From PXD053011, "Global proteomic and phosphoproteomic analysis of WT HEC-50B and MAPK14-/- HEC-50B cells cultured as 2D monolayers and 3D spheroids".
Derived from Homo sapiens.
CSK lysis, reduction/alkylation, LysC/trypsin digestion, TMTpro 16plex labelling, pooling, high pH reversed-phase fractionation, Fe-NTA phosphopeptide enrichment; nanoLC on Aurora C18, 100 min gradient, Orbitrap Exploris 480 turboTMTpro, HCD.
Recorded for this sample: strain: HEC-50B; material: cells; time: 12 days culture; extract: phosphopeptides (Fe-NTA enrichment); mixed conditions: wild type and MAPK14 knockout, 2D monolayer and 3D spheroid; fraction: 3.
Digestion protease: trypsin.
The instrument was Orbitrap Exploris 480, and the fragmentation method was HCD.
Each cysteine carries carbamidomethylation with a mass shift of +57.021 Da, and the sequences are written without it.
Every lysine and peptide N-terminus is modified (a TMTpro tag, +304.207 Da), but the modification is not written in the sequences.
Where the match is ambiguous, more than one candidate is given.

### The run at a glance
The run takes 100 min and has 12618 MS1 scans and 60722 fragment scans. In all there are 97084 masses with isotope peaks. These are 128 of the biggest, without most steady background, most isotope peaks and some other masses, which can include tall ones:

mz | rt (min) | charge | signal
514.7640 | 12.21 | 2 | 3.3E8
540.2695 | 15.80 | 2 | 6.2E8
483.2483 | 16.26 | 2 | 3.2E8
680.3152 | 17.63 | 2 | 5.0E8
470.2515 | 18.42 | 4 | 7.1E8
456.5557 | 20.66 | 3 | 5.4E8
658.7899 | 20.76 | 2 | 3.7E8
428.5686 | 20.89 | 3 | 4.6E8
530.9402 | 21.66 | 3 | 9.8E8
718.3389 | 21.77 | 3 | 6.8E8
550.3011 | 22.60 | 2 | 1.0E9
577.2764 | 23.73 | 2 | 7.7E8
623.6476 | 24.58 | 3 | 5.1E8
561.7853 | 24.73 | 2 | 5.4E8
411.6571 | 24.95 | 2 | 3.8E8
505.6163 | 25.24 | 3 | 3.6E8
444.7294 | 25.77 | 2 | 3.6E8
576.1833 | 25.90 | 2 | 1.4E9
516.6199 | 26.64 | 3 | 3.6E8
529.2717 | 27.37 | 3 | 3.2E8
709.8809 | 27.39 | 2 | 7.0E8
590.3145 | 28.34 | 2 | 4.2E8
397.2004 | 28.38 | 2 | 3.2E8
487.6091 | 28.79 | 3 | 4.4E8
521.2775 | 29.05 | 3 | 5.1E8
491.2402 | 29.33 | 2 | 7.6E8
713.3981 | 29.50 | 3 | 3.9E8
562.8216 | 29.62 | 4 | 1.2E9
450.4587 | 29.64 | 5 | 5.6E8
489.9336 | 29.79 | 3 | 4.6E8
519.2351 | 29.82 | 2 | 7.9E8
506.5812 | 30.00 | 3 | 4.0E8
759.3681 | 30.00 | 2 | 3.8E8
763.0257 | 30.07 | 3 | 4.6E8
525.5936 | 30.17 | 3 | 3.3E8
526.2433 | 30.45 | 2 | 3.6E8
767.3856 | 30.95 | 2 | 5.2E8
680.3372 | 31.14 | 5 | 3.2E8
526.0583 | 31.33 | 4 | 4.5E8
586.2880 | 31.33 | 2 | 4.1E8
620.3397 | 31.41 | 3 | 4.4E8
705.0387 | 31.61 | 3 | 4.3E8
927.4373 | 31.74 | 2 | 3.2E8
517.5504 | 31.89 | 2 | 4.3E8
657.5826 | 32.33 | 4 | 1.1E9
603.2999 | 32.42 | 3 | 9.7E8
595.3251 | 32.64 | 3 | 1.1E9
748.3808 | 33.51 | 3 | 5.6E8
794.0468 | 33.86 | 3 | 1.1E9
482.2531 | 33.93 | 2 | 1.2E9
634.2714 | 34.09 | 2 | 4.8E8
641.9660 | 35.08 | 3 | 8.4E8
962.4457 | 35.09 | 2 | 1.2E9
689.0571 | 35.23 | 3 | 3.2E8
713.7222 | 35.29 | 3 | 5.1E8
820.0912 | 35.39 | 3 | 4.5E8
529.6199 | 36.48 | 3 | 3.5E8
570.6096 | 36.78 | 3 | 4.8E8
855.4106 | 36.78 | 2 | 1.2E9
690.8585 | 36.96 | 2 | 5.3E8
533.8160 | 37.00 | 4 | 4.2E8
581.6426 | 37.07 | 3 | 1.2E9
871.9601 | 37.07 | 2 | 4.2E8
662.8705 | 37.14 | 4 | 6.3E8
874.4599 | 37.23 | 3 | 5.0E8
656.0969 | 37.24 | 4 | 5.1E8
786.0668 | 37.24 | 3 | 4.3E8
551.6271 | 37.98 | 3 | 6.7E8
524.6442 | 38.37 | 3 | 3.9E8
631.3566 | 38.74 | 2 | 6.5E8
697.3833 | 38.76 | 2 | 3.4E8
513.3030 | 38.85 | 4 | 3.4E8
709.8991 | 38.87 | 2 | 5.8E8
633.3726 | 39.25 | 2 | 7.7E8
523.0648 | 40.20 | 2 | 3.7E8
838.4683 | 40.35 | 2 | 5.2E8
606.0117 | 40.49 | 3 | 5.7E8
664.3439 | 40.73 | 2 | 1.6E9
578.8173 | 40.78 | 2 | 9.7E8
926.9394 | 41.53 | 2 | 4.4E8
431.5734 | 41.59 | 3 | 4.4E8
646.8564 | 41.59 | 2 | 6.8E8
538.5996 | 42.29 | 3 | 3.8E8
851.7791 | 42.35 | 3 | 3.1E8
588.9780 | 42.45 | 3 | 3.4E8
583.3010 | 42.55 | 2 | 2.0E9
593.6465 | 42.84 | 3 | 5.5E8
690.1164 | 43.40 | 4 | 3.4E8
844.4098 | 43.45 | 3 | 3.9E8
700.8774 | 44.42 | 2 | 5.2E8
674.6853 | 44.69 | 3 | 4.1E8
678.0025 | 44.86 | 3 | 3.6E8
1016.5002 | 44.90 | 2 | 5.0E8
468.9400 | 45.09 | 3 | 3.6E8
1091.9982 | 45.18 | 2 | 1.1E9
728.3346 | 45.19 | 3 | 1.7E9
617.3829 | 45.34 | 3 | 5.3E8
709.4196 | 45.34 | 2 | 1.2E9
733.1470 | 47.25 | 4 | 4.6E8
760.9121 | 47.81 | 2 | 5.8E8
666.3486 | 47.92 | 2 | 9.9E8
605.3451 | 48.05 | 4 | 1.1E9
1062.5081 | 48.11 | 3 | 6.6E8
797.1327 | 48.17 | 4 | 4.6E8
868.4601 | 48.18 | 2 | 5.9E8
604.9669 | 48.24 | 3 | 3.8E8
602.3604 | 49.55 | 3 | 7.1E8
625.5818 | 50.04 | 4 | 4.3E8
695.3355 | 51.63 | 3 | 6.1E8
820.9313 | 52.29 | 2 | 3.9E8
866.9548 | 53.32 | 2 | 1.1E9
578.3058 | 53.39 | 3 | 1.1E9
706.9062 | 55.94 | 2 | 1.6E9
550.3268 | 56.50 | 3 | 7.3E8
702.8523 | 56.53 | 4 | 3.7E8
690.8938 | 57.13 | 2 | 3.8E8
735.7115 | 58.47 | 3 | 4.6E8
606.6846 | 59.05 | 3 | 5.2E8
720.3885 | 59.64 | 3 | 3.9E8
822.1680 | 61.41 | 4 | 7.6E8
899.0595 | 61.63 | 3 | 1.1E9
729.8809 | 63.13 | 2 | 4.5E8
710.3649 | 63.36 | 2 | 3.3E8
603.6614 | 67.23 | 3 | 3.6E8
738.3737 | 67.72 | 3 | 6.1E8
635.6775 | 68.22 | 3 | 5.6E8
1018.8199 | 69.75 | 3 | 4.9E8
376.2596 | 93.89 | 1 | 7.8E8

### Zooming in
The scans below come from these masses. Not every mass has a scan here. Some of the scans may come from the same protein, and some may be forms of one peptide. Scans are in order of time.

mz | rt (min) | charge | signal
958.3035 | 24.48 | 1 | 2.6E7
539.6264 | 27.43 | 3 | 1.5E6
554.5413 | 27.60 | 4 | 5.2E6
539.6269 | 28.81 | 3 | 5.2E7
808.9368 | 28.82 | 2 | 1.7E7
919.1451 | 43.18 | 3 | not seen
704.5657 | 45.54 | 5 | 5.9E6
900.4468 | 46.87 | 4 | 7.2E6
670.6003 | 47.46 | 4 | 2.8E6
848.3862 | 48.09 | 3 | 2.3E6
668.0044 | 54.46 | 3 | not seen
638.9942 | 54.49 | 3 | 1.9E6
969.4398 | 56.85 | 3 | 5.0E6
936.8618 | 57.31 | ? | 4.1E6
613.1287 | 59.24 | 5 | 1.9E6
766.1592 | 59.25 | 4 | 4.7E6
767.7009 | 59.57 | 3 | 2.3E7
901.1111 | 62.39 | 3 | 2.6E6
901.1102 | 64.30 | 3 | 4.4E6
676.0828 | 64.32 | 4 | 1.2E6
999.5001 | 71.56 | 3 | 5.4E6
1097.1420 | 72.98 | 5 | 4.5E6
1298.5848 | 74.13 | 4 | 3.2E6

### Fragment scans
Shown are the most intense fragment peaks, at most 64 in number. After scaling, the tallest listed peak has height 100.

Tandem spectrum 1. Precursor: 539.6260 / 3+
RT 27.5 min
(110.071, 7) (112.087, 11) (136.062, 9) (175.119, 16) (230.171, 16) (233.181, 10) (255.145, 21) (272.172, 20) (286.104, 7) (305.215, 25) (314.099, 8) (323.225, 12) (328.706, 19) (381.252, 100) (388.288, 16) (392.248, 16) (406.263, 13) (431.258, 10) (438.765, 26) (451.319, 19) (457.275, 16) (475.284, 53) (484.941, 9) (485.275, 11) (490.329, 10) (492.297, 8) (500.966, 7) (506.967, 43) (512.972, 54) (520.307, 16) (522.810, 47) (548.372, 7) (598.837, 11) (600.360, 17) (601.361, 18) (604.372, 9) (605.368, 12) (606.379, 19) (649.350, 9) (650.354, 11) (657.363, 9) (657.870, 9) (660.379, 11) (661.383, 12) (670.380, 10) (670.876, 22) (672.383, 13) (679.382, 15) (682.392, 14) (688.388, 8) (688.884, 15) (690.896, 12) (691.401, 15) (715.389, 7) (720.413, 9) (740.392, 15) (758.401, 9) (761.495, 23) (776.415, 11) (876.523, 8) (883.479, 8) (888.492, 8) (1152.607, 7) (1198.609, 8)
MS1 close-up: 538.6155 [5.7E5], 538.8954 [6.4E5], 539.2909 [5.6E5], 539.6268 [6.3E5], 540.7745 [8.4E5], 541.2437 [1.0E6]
Candidate peptides:
1. TS(+79.97)PADGKPR	99%
Annotated peaks: y4++ at 381.252 | b2-H3PO4 at 475.284 | y7++ at 522.810 | precursor-H3PO4+++ at 506.967 | y5++ at 438.765 | tag ion at 305.215 | y4 at 761.495 | y2-NH3 at 255.145 | y2 at 272.172 | y1 at 175.119 | b1 at 406.263 | immonium R-NH3 at 112.087 | b5-H3PO4 at 758.401 | y5 at 876.523

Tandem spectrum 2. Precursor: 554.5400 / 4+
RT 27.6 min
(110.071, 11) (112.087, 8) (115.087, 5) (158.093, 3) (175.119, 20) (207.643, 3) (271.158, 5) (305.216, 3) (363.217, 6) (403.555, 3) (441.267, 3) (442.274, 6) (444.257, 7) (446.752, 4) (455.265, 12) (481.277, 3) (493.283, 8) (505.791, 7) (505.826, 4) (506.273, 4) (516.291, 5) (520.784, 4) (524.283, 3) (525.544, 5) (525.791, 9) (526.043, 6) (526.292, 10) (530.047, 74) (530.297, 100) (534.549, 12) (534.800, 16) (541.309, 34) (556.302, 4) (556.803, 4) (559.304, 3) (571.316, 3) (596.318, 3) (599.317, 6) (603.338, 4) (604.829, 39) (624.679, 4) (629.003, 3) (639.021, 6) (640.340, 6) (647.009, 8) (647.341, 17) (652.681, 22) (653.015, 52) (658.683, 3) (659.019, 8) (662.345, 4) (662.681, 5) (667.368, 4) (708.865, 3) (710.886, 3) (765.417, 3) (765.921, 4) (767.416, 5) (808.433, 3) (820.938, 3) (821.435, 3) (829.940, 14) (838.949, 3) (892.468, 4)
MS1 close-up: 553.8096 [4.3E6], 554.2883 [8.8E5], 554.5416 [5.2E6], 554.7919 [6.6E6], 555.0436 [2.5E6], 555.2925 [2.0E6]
Candidate peptides:
1. HES(+79.97)LRPAAGQSRPPTAR	99%
Annotated peaks: precursor-H3PO4++++ 13C at 530.297 | precursor-H3PO4++++ at 530.047 | y12++ at 604.829 | y5 at 541.309 | y1 at 175.119 | b5-H3PO4++ at 455.265 | immonium H at 110.071 | y14+++ at 493.283 | immonium R-NH3 at 112.087 | y4 at 444.257 | b1 at 442.274 | b3-H3PO4 at 640.340 | y7-NH3 at 767.416 | y5++ at 271.158 | y10++ at 520.784 | y11++ 13C at 556.803 | b9-H3PO4++ at 603.338 | b10-H3PO4++ at 667.368 | y11++ at 556.302 | y5-NH3 at 524.283 | y12-NH3++ at 596.318 | b11-H3PO4++ at 710.886 | y12+++ at 403.555 | y1-NH3 at 158.093 | b2 at 571.316 | tag ion at 305.216

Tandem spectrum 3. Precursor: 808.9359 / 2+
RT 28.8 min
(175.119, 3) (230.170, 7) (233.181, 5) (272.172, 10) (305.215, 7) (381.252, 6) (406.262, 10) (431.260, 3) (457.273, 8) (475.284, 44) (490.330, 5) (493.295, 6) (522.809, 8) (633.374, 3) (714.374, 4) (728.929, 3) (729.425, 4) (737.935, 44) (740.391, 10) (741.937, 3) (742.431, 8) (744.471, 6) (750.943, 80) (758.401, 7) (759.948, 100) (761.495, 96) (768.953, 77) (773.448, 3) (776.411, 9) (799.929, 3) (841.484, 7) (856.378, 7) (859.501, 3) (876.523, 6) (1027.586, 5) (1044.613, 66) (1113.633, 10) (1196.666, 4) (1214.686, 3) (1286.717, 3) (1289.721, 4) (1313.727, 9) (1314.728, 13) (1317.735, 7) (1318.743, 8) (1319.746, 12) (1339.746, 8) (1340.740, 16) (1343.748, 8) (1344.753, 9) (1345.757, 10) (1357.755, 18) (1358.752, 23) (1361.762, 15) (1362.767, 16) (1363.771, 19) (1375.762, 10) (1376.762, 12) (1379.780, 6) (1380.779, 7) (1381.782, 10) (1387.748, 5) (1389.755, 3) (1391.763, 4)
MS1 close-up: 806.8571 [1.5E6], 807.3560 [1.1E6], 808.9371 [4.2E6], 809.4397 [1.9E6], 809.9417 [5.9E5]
The same neutral mass as scan 1, in a different charge state. The peaks in common include that scan's b1, y1, y2, y4, y4++, y5 and y7++.
Candidate peptides:
1. TS(+79.97)PADGKPR	99%
Annotated peaks: precursor-H3PO4++ at 759.948 | y4 at 761.495 | y7 at 1044.613 | b2-H3PO4 at 475.284 | y2 at 272.172 | b1 at 406.262 | y8-H3PO4 at 1113.633 | y7++ at 522.809 | tag ion at 305.215 | b5 at 856.378 | b5-H3PO4 at 758.401 | y5 at 876.523 | y4-NH3 at 744.471 | y4++ at 381.252 | y7-NH3 at 1027.586 | int. GK at 490.330 | int. PADGK at 773.448 | y5-NH3 at 859.501 | y1 at 175.119 | precursor-H2O++ at 799.929

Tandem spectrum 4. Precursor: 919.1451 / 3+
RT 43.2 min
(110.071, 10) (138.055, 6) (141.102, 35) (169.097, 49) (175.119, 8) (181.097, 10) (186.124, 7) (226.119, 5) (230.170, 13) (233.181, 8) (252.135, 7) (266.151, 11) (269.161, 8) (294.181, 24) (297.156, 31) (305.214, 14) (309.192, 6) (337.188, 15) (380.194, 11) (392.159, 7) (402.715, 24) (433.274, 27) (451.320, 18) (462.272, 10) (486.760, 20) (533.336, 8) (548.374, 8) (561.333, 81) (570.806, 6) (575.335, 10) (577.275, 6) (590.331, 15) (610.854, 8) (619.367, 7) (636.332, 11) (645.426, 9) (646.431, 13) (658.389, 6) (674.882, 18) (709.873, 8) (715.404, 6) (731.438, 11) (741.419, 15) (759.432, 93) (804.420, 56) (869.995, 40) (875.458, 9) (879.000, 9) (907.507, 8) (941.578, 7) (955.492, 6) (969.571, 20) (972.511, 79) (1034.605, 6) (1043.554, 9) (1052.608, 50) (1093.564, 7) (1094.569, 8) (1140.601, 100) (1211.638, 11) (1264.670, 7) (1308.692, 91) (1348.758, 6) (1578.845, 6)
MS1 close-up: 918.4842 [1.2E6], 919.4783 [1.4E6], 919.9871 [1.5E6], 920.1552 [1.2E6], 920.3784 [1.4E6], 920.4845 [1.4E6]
Candidate peptides:
1. QQPTPLT(+79.97)PAQPAPAPAPATTTGTR at M+1	99%
Annotated peaks: y12 at 1140.601 | b4 at 759.432 | y14 at 1308.692 | b2 at 561.333 | y10 at 972.511 | y8 at 804.420 | b7-H3PO4 at 1052.608 | int. PA at 169.097 | int. PA-CO at 141.102 | int. PAQ at 297.156 | b1 at 433.274 | y8++ at 402.715 | y10++ at 486.760 | b6 at 969.571 | b4-H2O at 741.419 | int. PAPA at 337.188 | tag ion at 305.214 | int. PAP at 266.151 | y13 at 1211.638 | y6 at 636.332 | a4 at 731.438 | y11 at 1043.554 | y9 at 875.458 | y1 at 175.119 | a2 at 533.336 | y15-H2O++ at 709.873 | int. PLT(+79.97) at 392.159 | a6 at 941.578 | b3 at 658.389 | y10-NH3 at 955.492 | y12++ at 570.806 | b10-H3PO4 at 1348.758 | int. QP at 226.119

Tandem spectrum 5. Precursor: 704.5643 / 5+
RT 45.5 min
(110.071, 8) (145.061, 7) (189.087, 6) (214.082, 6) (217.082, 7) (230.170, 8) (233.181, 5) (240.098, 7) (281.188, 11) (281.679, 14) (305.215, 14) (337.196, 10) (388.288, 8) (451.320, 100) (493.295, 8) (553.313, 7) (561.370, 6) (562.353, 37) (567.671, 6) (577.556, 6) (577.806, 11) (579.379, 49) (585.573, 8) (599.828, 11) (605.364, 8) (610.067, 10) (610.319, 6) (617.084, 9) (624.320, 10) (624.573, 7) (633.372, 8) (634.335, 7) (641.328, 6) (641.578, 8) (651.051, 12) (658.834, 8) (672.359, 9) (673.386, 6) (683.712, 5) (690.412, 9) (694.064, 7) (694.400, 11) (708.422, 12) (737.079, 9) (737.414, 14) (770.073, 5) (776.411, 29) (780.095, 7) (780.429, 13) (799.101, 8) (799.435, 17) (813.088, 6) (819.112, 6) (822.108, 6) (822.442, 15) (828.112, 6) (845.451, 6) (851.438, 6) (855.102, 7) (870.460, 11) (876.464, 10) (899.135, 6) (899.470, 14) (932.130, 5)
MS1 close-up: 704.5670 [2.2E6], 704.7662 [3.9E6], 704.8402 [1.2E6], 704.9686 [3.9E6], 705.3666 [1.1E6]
Candidate peptides:
1. TSPADGKPRLS(+79.97)LHEEEGSSGSEQK	30%
2. TSPADGKPRLSLHEEEGS(+79.97)SGSEQK	20%
3. TSPADGKPRLSLHEEEGSS(+79.97)GSEQK	20%
4. TSPADGKPRLSLHEEEGSSGS(+79.97)EQK	15%
Localization is not certain.
Annotated peaks (best match): y1 at 451.320 | y2 at 579.379 | a3 at 562.353 | b5 at 776.411 | y2-NH3++ at 281.679 | tag ion at 305.215 | y3 at 708.422 | y3-H2O at 690.412 | immonium H at 110.071 | b2 at 493.295 | b7++ at 633.372 | b8-NH3++ at 673.386 | y2-H2O at 561.370 | b13+++ at 683.712

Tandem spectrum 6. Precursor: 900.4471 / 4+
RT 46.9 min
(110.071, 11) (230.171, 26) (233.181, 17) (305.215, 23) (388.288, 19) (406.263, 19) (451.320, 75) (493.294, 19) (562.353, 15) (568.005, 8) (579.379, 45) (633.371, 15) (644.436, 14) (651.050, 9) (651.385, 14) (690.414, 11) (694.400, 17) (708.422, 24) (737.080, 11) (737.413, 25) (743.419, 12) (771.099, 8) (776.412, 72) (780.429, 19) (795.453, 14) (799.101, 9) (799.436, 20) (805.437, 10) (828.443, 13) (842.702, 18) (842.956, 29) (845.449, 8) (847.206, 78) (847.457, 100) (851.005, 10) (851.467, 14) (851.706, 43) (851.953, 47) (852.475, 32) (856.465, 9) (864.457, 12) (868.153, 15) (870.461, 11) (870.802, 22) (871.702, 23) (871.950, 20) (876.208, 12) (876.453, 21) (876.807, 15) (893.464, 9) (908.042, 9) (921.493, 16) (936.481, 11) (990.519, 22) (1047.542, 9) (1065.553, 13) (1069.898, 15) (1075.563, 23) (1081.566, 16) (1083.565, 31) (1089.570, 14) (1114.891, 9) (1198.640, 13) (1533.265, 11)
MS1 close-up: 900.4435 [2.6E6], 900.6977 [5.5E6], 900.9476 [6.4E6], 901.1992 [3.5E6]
Candidate peptides:
1. TSPADGKPRLS(+79.97)LHEEEGSS(+79.97)GSEQK	85%
2. TSPADGKPRLS(+79.97)LHEEEGS(+79.97)SGSEQK	15%
Localization is not certain.
Annotated peaks (best match): y1 at 451.320 | b5 at 776.412 | y2 at 579.379 | y5 at 852.475 | y3 at 708.422 | tag ion at 305.215 | b2 at 493.294 | b1 at 406.263 | y6-H3PO4 at 921.493 | b7++ at 633.371 | a3 at 562.353 | y4 at 795.453 | y8-H3PO4 at 1065.553 | y3-H2O at 690.414 | immonium H at 110.071 | b11-H3PO4++ at 851.005

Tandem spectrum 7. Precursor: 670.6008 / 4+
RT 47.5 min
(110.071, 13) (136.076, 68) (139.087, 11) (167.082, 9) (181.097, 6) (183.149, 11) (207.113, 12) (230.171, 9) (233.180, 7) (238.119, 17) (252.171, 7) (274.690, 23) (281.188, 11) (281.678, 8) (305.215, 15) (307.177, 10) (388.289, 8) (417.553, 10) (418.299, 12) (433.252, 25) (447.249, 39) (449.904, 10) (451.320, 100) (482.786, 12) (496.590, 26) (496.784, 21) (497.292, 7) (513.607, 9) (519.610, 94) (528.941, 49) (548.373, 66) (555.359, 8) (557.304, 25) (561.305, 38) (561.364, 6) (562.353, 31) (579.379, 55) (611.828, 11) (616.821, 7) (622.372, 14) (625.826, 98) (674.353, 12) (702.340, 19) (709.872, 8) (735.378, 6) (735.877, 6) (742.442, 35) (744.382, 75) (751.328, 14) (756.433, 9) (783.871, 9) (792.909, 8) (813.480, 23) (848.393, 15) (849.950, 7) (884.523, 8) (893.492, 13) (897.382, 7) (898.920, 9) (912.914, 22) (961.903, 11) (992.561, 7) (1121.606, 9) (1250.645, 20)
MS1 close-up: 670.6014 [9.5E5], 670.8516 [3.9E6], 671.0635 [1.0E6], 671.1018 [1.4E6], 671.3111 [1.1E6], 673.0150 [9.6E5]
Candidate peptides:
1. IHGSGHVEEPAS(+79.97)PLAAYQK	99%
Annotated peaks: y1 at 451.320 | b9++ at 625.826 | b12-H3PO4++ at 744.382 | immonium Y at 136.076 | y2 at 579.379 | b6++ at 447.249 | b8++ at 561.305 | y3 at 742.442 | y2-NH3 at 562.353 | y4 at 813.480 | b7++ at 496.784 | b9 at 1250.645 | tag ion at 305.215 | immonium H at 110.071 | b6 at 893.492 | b1 at 418.299 | b10++ at 674.353 | b10+++ at 449.904 | b9+++ at 417.553 | b8 at 1121.606 | b5 at 756.433 | y2-NH3++ at 281.678 | y5 at 884.523 | b11++ at 709.872 | b13-H3PO4++ at 792.909 | b2 at 555.359 | b9-H2O++ at 616.821 | b7 at 992.561 | y2-H2O at 561.364

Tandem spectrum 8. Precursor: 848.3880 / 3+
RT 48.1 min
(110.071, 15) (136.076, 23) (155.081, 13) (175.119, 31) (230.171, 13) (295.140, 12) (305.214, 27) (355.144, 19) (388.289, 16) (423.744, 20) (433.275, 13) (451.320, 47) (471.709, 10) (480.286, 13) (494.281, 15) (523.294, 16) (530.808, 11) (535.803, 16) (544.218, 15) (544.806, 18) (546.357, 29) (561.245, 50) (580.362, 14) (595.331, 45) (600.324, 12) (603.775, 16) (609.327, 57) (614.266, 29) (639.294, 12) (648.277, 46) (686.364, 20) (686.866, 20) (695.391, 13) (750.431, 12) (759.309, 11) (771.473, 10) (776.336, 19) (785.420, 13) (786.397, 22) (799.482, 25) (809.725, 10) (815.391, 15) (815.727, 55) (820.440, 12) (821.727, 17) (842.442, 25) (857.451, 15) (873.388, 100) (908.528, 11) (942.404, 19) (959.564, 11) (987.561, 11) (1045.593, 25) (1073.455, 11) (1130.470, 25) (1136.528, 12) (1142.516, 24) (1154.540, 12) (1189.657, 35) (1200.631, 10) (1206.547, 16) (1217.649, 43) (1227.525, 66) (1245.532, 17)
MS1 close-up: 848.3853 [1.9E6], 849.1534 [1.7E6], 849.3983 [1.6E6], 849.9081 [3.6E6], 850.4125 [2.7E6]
Candidate peptides:
1. RYSYLTEPGMS(+79.97)PQSPCER at M+1	99%
Annotated peaks: y7 at 873.388 | y11-H3PO4 at 1227.525 | b7++ at 609.327 | precursor-H3PO4+++ 13C at 815.727 | y4 at 561.245 | y5 at 648.277 | b7 at 1217.649 | a7 at 1189.657 | y1 at 175.119 | y11-H3PO4++ at 614.266 | tag ion at 305.214 | y10-H3PO4 at 1130.470 | immonium Y at 136.076 | b11-H3PO4++ at 786.397 | b9++ 13C at 686.866 | b9++ at 686.364 | y8-H3PO4 at 942.404 | y6 at 776.336 | b6++ at 544.806 | b6-H2O++ at 535.803 | y4-NH3 at 544.218 | b4-NH3 at 857.451 | precursor-H3PO4+++ at 815.391 | b5++ at 494.281 | int. PG at 155.081 | b7-H2O++ at 600.324 | y6-NH3 at 759.309 | b5 at 987.561 | y9-H3PO4 at 1073.455 | a5 at 959.564 | y8-H3PO4++ at 471.709 | b7-NH3 at 1200.631

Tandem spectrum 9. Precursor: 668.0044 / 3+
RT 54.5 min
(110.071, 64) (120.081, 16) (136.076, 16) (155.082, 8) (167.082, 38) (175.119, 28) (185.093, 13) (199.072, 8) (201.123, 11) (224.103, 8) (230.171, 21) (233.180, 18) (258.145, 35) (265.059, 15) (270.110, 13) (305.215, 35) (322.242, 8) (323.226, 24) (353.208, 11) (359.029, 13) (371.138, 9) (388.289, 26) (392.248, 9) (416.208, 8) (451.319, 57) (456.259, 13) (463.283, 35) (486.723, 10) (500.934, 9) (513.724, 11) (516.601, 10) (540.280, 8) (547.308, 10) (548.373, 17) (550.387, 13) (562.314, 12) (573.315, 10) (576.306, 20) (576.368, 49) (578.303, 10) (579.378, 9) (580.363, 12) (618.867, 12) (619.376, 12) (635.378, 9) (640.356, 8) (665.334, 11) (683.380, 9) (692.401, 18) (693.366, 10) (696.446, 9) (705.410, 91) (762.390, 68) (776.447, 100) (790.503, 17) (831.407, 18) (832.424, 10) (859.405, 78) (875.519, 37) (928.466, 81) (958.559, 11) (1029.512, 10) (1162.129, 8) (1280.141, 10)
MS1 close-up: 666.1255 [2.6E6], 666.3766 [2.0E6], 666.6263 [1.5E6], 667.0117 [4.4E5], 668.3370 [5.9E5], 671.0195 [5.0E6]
Candidate peptides:
1. SALEAVTPS(+79.97)PSFQQR	99%
Annotated peaks: b5 at 776.447 | b4 at 705.410 | y8-H3PO4 at 928.466 | y6 at 762.390 | b3 at 576.368 | int. PS-H2O at 167.082 | b6 at 875.519 | b2 at 463.283 | tag ion at 305.215 | y1 at 175.119 | y7-H3PO4 at 831.407 | a3 at 548.373 | immonium F at 120.081 | int. PS(+79.97) at 265.059 | int. PS at 185.093 | y8++ at 513.724 | b7-H2O at 958.559 | y5 at 665.334 | int. VT at 201.123 | y9-H3PO4 at 1029.512 | y4 at 578.303 | b1 at 392.248 | y7-H3PO4++ at 416.208

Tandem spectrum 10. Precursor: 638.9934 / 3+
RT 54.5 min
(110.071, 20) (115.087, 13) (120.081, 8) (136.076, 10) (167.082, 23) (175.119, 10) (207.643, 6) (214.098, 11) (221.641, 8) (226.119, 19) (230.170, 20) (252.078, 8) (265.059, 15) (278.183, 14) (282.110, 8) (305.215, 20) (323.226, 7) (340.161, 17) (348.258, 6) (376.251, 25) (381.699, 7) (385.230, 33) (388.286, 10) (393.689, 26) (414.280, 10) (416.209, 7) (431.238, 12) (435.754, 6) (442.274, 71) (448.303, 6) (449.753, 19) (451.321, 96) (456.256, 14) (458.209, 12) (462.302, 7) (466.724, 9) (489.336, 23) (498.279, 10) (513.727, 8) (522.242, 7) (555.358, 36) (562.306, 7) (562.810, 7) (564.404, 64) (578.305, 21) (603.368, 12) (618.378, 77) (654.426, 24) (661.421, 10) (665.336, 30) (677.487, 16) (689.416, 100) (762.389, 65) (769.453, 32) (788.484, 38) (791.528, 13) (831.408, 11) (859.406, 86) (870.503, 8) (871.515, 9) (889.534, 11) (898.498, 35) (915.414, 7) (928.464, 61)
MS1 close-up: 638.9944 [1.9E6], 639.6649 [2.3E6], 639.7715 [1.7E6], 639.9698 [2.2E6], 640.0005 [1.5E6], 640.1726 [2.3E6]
Compared with scan 9, the neutral mass is about 87.03 Da lighter. Recurring here: that scan's y1, y4, y5, y6 and y8++. Moved by the same mass: scan 9's b2 to 376.251 (b1 here), b3 to 489.336 (b2 here), b4 to 618.378 (b3 here), b5 to 689.416 (b4 here), b6 to 788.484 (b5 here).
Candidate peptides:
1. ALEAVTPS(+79.97)PSFQQR	99%
Annotated peaks: b4 at 689.416 | b3 at 618.378 | y6 at 762.389 | y8-H3PO4 at 928.464 | b5 at 788.484 | y5 at 665.336 | b1 at 376.251 | b2 at 489.336 | y4 at 578.305 | tag ion at 305.215 | y3 at 431.238 | b6 at 889.534 | y7-H3PO4 at 831.408 | y1 at 175.119 | a4 at 661.421 | b6-H2O at 871.515 | y8++ at 513.727 | immonium F at 120.081 | y7-H3PO4++ at 416.209 | y6++ at 381.699 | a1 at 348.258

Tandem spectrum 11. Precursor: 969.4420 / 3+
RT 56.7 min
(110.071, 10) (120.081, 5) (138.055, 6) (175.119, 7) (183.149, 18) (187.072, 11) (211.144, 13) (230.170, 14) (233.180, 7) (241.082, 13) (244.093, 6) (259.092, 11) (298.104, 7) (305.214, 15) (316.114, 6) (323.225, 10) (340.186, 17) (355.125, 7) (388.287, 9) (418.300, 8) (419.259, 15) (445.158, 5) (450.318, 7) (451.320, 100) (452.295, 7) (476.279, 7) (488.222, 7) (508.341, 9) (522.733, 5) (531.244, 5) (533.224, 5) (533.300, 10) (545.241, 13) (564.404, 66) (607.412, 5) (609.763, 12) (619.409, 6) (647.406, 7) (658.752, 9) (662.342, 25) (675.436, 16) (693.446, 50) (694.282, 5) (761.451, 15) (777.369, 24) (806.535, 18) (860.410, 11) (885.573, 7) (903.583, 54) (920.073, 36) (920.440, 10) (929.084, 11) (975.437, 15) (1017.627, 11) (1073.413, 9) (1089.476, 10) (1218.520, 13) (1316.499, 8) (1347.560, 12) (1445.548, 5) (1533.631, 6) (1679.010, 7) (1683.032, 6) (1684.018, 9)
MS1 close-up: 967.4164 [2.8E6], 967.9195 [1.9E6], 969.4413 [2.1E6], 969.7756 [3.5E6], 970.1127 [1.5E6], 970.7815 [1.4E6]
Candidate peptides:
1. NGGEDT(+79.97)DNEEGEEENPLEIK	99%
Annotated peaks: y1 at 451.320 | y2 at 564.404 | y5 at 903.583 | y3 at 693.446 | b4 at 662.342 | b5 at 777.369 | int. PL-CO at 183.149 | y4 at 806.535 | int. PLE at 340.186 | y3-H2O at 675.436 | tag ion at 305.214 | b1 at 419.259 | b7-H3PO4 at 975.437 | b9-H3PO4 at 1218.520 | int. PL at 211.144 | int. EE-H2O at 241.082 | b10-H3PO4 at 1347.560 | b6-H3PO4 at 860.410 | int. EE at 259.092 | int. GE at 187.072 | y6 at 1017.627 | b3 at 533.300 | b8-H3PO4 at 1089.476 | b7 at 1073.413 | b9 at 1316.499 | b2 at 476.279 | int. EEG-H2O at 298.104 | y5-H2O at 885.573 | y5++ at 452.295 | int. NE at 244.093 | int. EEG at 316.114 | b12-H3PO4 at 1533.631 | int. EEGE at 445.158 | b10 at 1445.548

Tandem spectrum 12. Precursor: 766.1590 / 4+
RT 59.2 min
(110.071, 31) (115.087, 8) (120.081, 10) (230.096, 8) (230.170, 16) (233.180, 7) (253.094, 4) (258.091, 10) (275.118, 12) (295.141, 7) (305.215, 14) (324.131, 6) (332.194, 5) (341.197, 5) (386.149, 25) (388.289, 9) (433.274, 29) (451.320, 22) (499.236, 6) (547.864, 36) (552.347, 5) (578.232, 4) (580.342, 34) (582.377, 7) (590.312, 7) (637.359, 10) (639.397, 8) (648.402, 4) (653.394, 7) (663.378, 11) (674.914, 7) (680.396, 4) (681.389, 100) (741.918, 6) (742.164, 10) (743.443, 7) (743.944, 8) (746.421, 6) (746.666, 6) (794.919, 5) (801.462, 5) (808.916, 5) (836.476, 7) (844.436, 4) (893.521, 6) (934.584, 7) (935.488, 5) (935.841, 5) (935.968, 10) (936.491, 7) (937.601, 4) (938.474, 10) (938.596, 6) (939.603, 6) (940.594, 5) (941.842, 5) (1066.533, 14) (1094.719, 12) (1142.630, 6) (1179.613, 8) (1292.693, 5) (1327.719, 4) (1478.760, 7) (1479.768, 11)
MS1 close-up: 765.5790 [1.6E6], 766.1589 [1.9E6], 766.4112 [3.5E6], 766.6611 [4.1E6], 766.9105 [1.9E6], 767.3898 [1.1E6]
Candidate peptides:
1. QFTPCQLLADHANS(+79.97)PNKK	99%
Annotated peaks: b3 at 681.389 | y4++ at 547.864 | b2 at 580.342 | immonium H at 110.071 | b1 at 433.274 | int. PCQ at 386.149 | y1 at 451.320 | tag ion at 305.215 | b6 at 1066.533 | y4 at 1094.719 | b3-H2O at 663.378 | b10 13C at 1479.768 | b5 at 938.474 | int. PC at 258.091 | immonium F at 120.081 | int. PC-CO at 230.096 | y8-H3PO4++ 13C at 743.944 | b7 at 1179.613 | y6-H3PO4++ at 639.397 | a3 at 653.394 | y8-H3PO4++ at 743.443 | y7-H3PO4++ at 674.914 | b10 at 1478.760 | y5-H3PO4++ at 582.377 | y10-H3PO4++ at 836.476 | int. PCQL at 499.236 | int. ADH at 324.131 | a2 at 552.347 | b8 at 1292.693 | int. DH at 253.094

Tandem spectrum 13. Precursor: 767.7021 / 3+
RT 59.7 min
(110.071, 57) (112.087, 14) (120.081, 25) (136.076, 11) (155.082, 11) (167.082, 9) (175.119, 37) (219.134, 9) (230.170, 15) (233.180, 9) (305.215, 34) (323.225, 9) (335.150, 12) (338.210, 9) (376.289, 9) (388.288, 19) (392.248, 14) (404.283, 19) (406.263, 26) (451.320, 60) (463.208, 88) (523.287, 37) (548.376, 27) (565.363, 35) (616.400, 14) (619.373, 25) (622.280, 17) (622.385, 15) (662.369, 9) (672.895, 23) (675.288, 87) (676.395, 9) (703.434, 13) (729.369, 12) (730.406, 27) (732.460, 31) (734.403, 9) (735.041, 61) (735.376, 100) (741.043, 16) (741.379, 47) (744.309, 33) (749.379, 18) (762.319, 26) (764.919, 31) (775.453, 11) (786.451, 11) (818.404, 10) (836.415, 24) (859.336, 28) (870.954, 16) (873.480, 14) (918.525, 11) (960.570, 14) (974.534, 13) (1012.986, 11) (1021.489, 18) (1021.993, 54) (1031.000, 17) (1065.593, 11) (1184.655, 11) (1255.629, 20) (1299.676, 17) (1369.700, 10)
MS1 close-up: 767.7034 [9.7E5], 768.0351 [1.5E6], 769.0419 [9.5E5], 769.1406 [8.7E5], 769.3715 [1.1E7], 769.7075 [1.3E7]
Candidate peptides:
1. VTGGLLDRLDDS(+79.97)PDQCR	99%
Annotated peaks: precursor-H3PO4+++ 13C at 735.376 | y3 at 463.208 | y5 at 675.288 | precursor-H3PO4+++ at 735.041 | y1 at 175.119 | tag ion at 305.215 | y6-H3PO4 at 744.309 | b5 at 732.460 | b12-H3PO4++ at 764.919 | y7-H3PO4 at 859.336 | b11++ at 730.406 | b4 at 619.373 | b10++ at 672.895 | b1 at 404.283 | y10-H3PO4++ at 622.280 | b14-H3PO4++ at 870.954 | immonium R-NH3 at 112.087 | b7 at 960.570 | y2 at 335.150 | a1 at 376.289

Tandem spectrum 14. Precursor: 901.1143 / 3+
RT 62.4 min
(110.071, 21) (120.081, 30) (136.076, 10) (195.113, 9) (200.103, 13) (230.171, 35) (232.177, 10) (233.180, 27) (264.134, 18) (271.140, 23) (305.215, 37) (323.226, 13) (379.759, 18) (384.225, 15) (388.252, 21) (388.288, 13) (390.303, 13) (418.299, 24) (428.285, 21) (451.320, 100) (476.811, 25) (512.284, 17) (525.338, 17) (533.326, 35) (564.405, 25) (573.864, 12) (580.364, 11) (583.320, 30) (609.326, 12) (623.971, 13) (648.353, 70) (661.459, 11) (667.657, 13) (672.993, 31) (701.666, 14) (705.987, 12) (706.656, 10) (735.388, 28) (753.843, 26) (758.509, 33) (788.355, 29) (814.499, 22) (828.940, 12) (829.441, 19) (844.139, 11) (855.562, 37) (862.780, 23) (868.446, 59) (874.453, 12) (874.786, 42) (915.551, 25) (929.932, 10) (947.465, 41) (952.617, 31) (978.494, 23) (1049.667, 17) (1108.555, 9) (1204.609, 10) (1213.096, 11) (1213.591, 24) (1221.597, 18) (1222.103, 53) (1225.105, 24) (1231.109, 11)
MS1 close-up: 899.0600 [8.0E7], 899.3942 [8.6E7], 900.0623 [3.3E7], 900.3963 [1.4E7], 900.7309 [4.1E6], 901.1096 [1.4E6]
Candidate peptides:
1. LDDSPDQCRDS(+79.97)ITSYLK	90%
Annotated peaks: y1 at 451.320 | b3 at 648.353 | precursor-H3PO4+++ at 868.446 | b6 at 947.465 | tag ion at 305.215 | b2 at 533.326 | b11-H3PO4++ at 788.355 | b4 at 735.388 | b10++ at 753.843 | y2 at 564.405 | y5 at 915.551 | b1 at 418.299 | y14-H3PO4++ at 978.494 | y4 at 814.499 | y11-H3PO4++ 13C at 829.441 | a1 at 390.303 | y11-H3PO4++ at 828.940 | immonium Y at 136.076

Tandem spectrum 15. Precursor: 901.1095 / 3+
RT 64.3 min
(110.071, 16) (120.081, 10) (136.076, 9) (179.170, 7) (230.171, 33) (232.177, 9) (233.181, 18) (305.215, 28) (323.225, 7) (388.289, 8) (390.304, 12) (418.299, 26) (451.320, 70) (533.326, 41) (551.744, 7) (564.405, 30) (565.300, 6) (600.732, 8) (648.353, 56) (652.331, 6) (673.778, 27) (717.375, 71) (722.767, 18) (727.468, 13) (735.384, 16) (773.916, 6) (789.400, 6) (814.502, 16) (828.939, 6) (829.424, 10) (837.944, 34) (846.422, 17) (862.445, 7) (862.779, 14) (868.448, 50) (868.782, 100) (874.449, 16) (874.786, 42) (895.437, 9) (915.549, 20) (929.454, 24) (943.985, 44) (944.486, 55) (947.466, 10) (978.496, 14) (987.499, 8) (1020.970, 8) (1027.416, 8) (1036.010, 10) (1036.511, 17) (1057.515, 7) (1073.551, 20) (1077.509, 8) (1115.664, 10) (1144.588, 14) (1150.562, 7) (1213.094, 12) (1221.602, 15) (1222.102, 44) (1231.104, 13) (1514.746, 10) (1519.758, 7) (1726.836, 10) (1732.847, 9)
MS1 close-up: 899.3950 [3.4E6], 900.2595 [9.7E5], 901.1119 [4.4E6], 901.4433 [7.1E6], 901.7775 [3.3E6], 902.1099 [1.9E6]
Same precursor as scan 14, but 2 min later. A modification may sit on another residue here, which would move the fragments between the two sites. The peaks in common include that scan's b1, b2, b3, y1, y2, y4 and y5.
Candidate peptides:
1. LDDS(+79.97)PDQCRDSITSYLK	99%
Annotated peaks: precursor-H3PO4+++ 13C at 868.782 | b4-H3PO4 at 717.375 | y1 at 451.320 | b3 at 648.353 | y13++ 13C at 944.486 | precursor-H3PO4+++ at 868.448 | y13++ at 943.985 | b2 at 533.326 | y11++ at 837.944 | y2 at 564.405 | tag ion at 305.215 | b1 at 418.299 | b6-H3PO4 at 929.454 | y5 at 915.549 | y15-H3PO4++ 13C at 1036.511 | y4 at 814.502 | y14-H3PO4++ at 978.496 | y3 at 727.468 | a1 at 390.304 | y7 at 1115.664 | y15-H3PO4++ at 1036.010 | y11-NH3++ at 829.424 | precursor-NH3+++ at 895.437 | immonium Y at 136.076 | b7-H3PO4 at 1057.515 | y11-H2O++ at 828.939 | y10++ at 773.916

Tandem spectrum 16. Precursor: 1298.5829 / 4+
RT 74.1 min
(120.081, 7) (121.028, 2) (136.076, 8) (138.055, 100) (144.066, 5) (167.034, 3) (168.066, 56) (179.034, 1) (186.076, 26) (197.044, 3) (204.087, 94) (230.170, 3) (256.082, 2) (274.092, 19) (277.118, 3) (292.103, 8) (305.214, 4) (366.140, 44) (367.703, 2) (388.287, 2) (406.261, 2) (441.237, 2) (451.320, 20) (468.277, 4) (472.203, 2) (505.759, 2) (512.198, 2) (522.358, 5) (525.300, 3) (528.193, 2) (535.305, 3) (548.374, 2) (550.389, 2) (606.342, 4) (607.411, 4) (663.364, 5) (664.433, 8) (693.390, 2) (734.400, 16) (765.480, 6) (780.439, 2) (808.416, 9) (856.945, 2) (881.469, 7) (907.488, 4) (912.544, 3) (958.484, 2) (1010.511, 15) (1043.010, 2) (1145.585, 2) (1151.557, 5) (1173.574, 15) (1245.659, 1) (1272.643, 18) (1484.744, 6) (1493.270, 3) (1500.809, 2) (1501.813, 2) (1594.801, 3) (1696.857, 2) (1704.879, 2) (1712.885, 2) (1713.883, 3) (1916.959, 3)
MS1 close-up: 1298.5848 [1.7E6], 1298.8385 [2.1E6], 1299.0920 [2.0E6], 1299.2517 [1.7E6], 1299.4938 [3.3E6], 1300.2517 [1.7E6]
Candidate peptides: unassigned

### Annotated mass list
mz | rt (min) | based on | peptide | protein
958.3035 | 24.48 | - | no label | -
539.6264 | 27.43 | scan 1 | TS(+79.97)PADGKPR | ANK3
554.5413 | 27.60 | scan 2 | HES(+79.97)LRPAAGQSRPPTAR | APPL1
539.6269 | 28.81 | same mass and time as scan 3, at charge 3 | TS(+79.97)PADGKPR | ANK3
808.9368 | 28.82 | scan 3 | TS(+79.97)PADGKPR | ANK3
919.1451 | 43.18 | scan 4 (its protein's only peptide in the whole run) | QQPTPLT(+79.97)PAQPAPAPAPATTTGTR at M+1 | CABIN1 (rests on one peptide)
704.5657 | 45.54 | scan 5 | TSPADGKPRLS(+79.97)LHEEEGSSGSEQK (site uncertain) | ANK3
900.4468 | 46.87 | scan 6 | TSPADGKPRLS(+79.97)LHEEEGSS(+79.97)GSEQK (site uncertain) | ANK3
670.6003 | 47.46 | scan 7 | IHGSGHVEEPAS(+79.97)PLAAYQK | ANK3
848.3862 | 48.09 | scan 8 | RYSYLTEPGMS(+79.97)PQSPCER at M+1 | a variant or close relative of ANK3
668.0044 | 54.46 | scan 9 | SALEAVTPS(+79.97)PSFQQR | APPL1
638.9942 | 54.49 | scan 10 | ALEAVTPS(+79.97)PSFQQR | APPL1
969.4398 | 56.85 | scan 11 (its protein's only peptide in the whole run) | NGGEDT(+79.97)DNEEGEEENPLEIK | MDN1 (rests on one peptide)
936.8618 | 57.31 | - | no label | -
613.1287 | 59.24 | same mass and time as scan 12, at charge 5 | QFTPCQLLADHANS(+79.97)PNKK | HADHA
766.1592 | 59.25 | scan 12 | QFTPCQLLADHANS(+79.97)PNKK | HADHA
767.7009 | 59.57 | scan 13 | VTGGLLDRLDDS(+79.97)PDQCR | ANK3
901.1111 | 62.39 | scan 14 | LDDSPDQCRDS(+79.97)ITSYLK | ANK3
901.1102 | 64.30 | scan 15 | LDDS(+79.97)PDQCRDSITSYLK | ANK3
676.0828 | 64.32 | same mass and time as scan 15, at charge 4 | LDDS(+79.97)PDQCRDSITSYLK | ANK3
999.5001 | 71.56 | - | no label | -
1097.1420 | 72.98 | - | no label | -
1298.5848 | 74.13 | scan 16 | no label | -

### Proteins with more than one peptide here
- Scans 1, 3, 5, 6, 7, 8, 13, 14 and 15: 6 peptides of Ankyrin-3 (ANK3, Q12955) or of its close relatives.
- Scans 2, 9 and 10: 3 peptides of DCC-interacting protein 13-alpha (APPL1, Q9UKG1). These scans cover residues 393-424 of its 709 residues.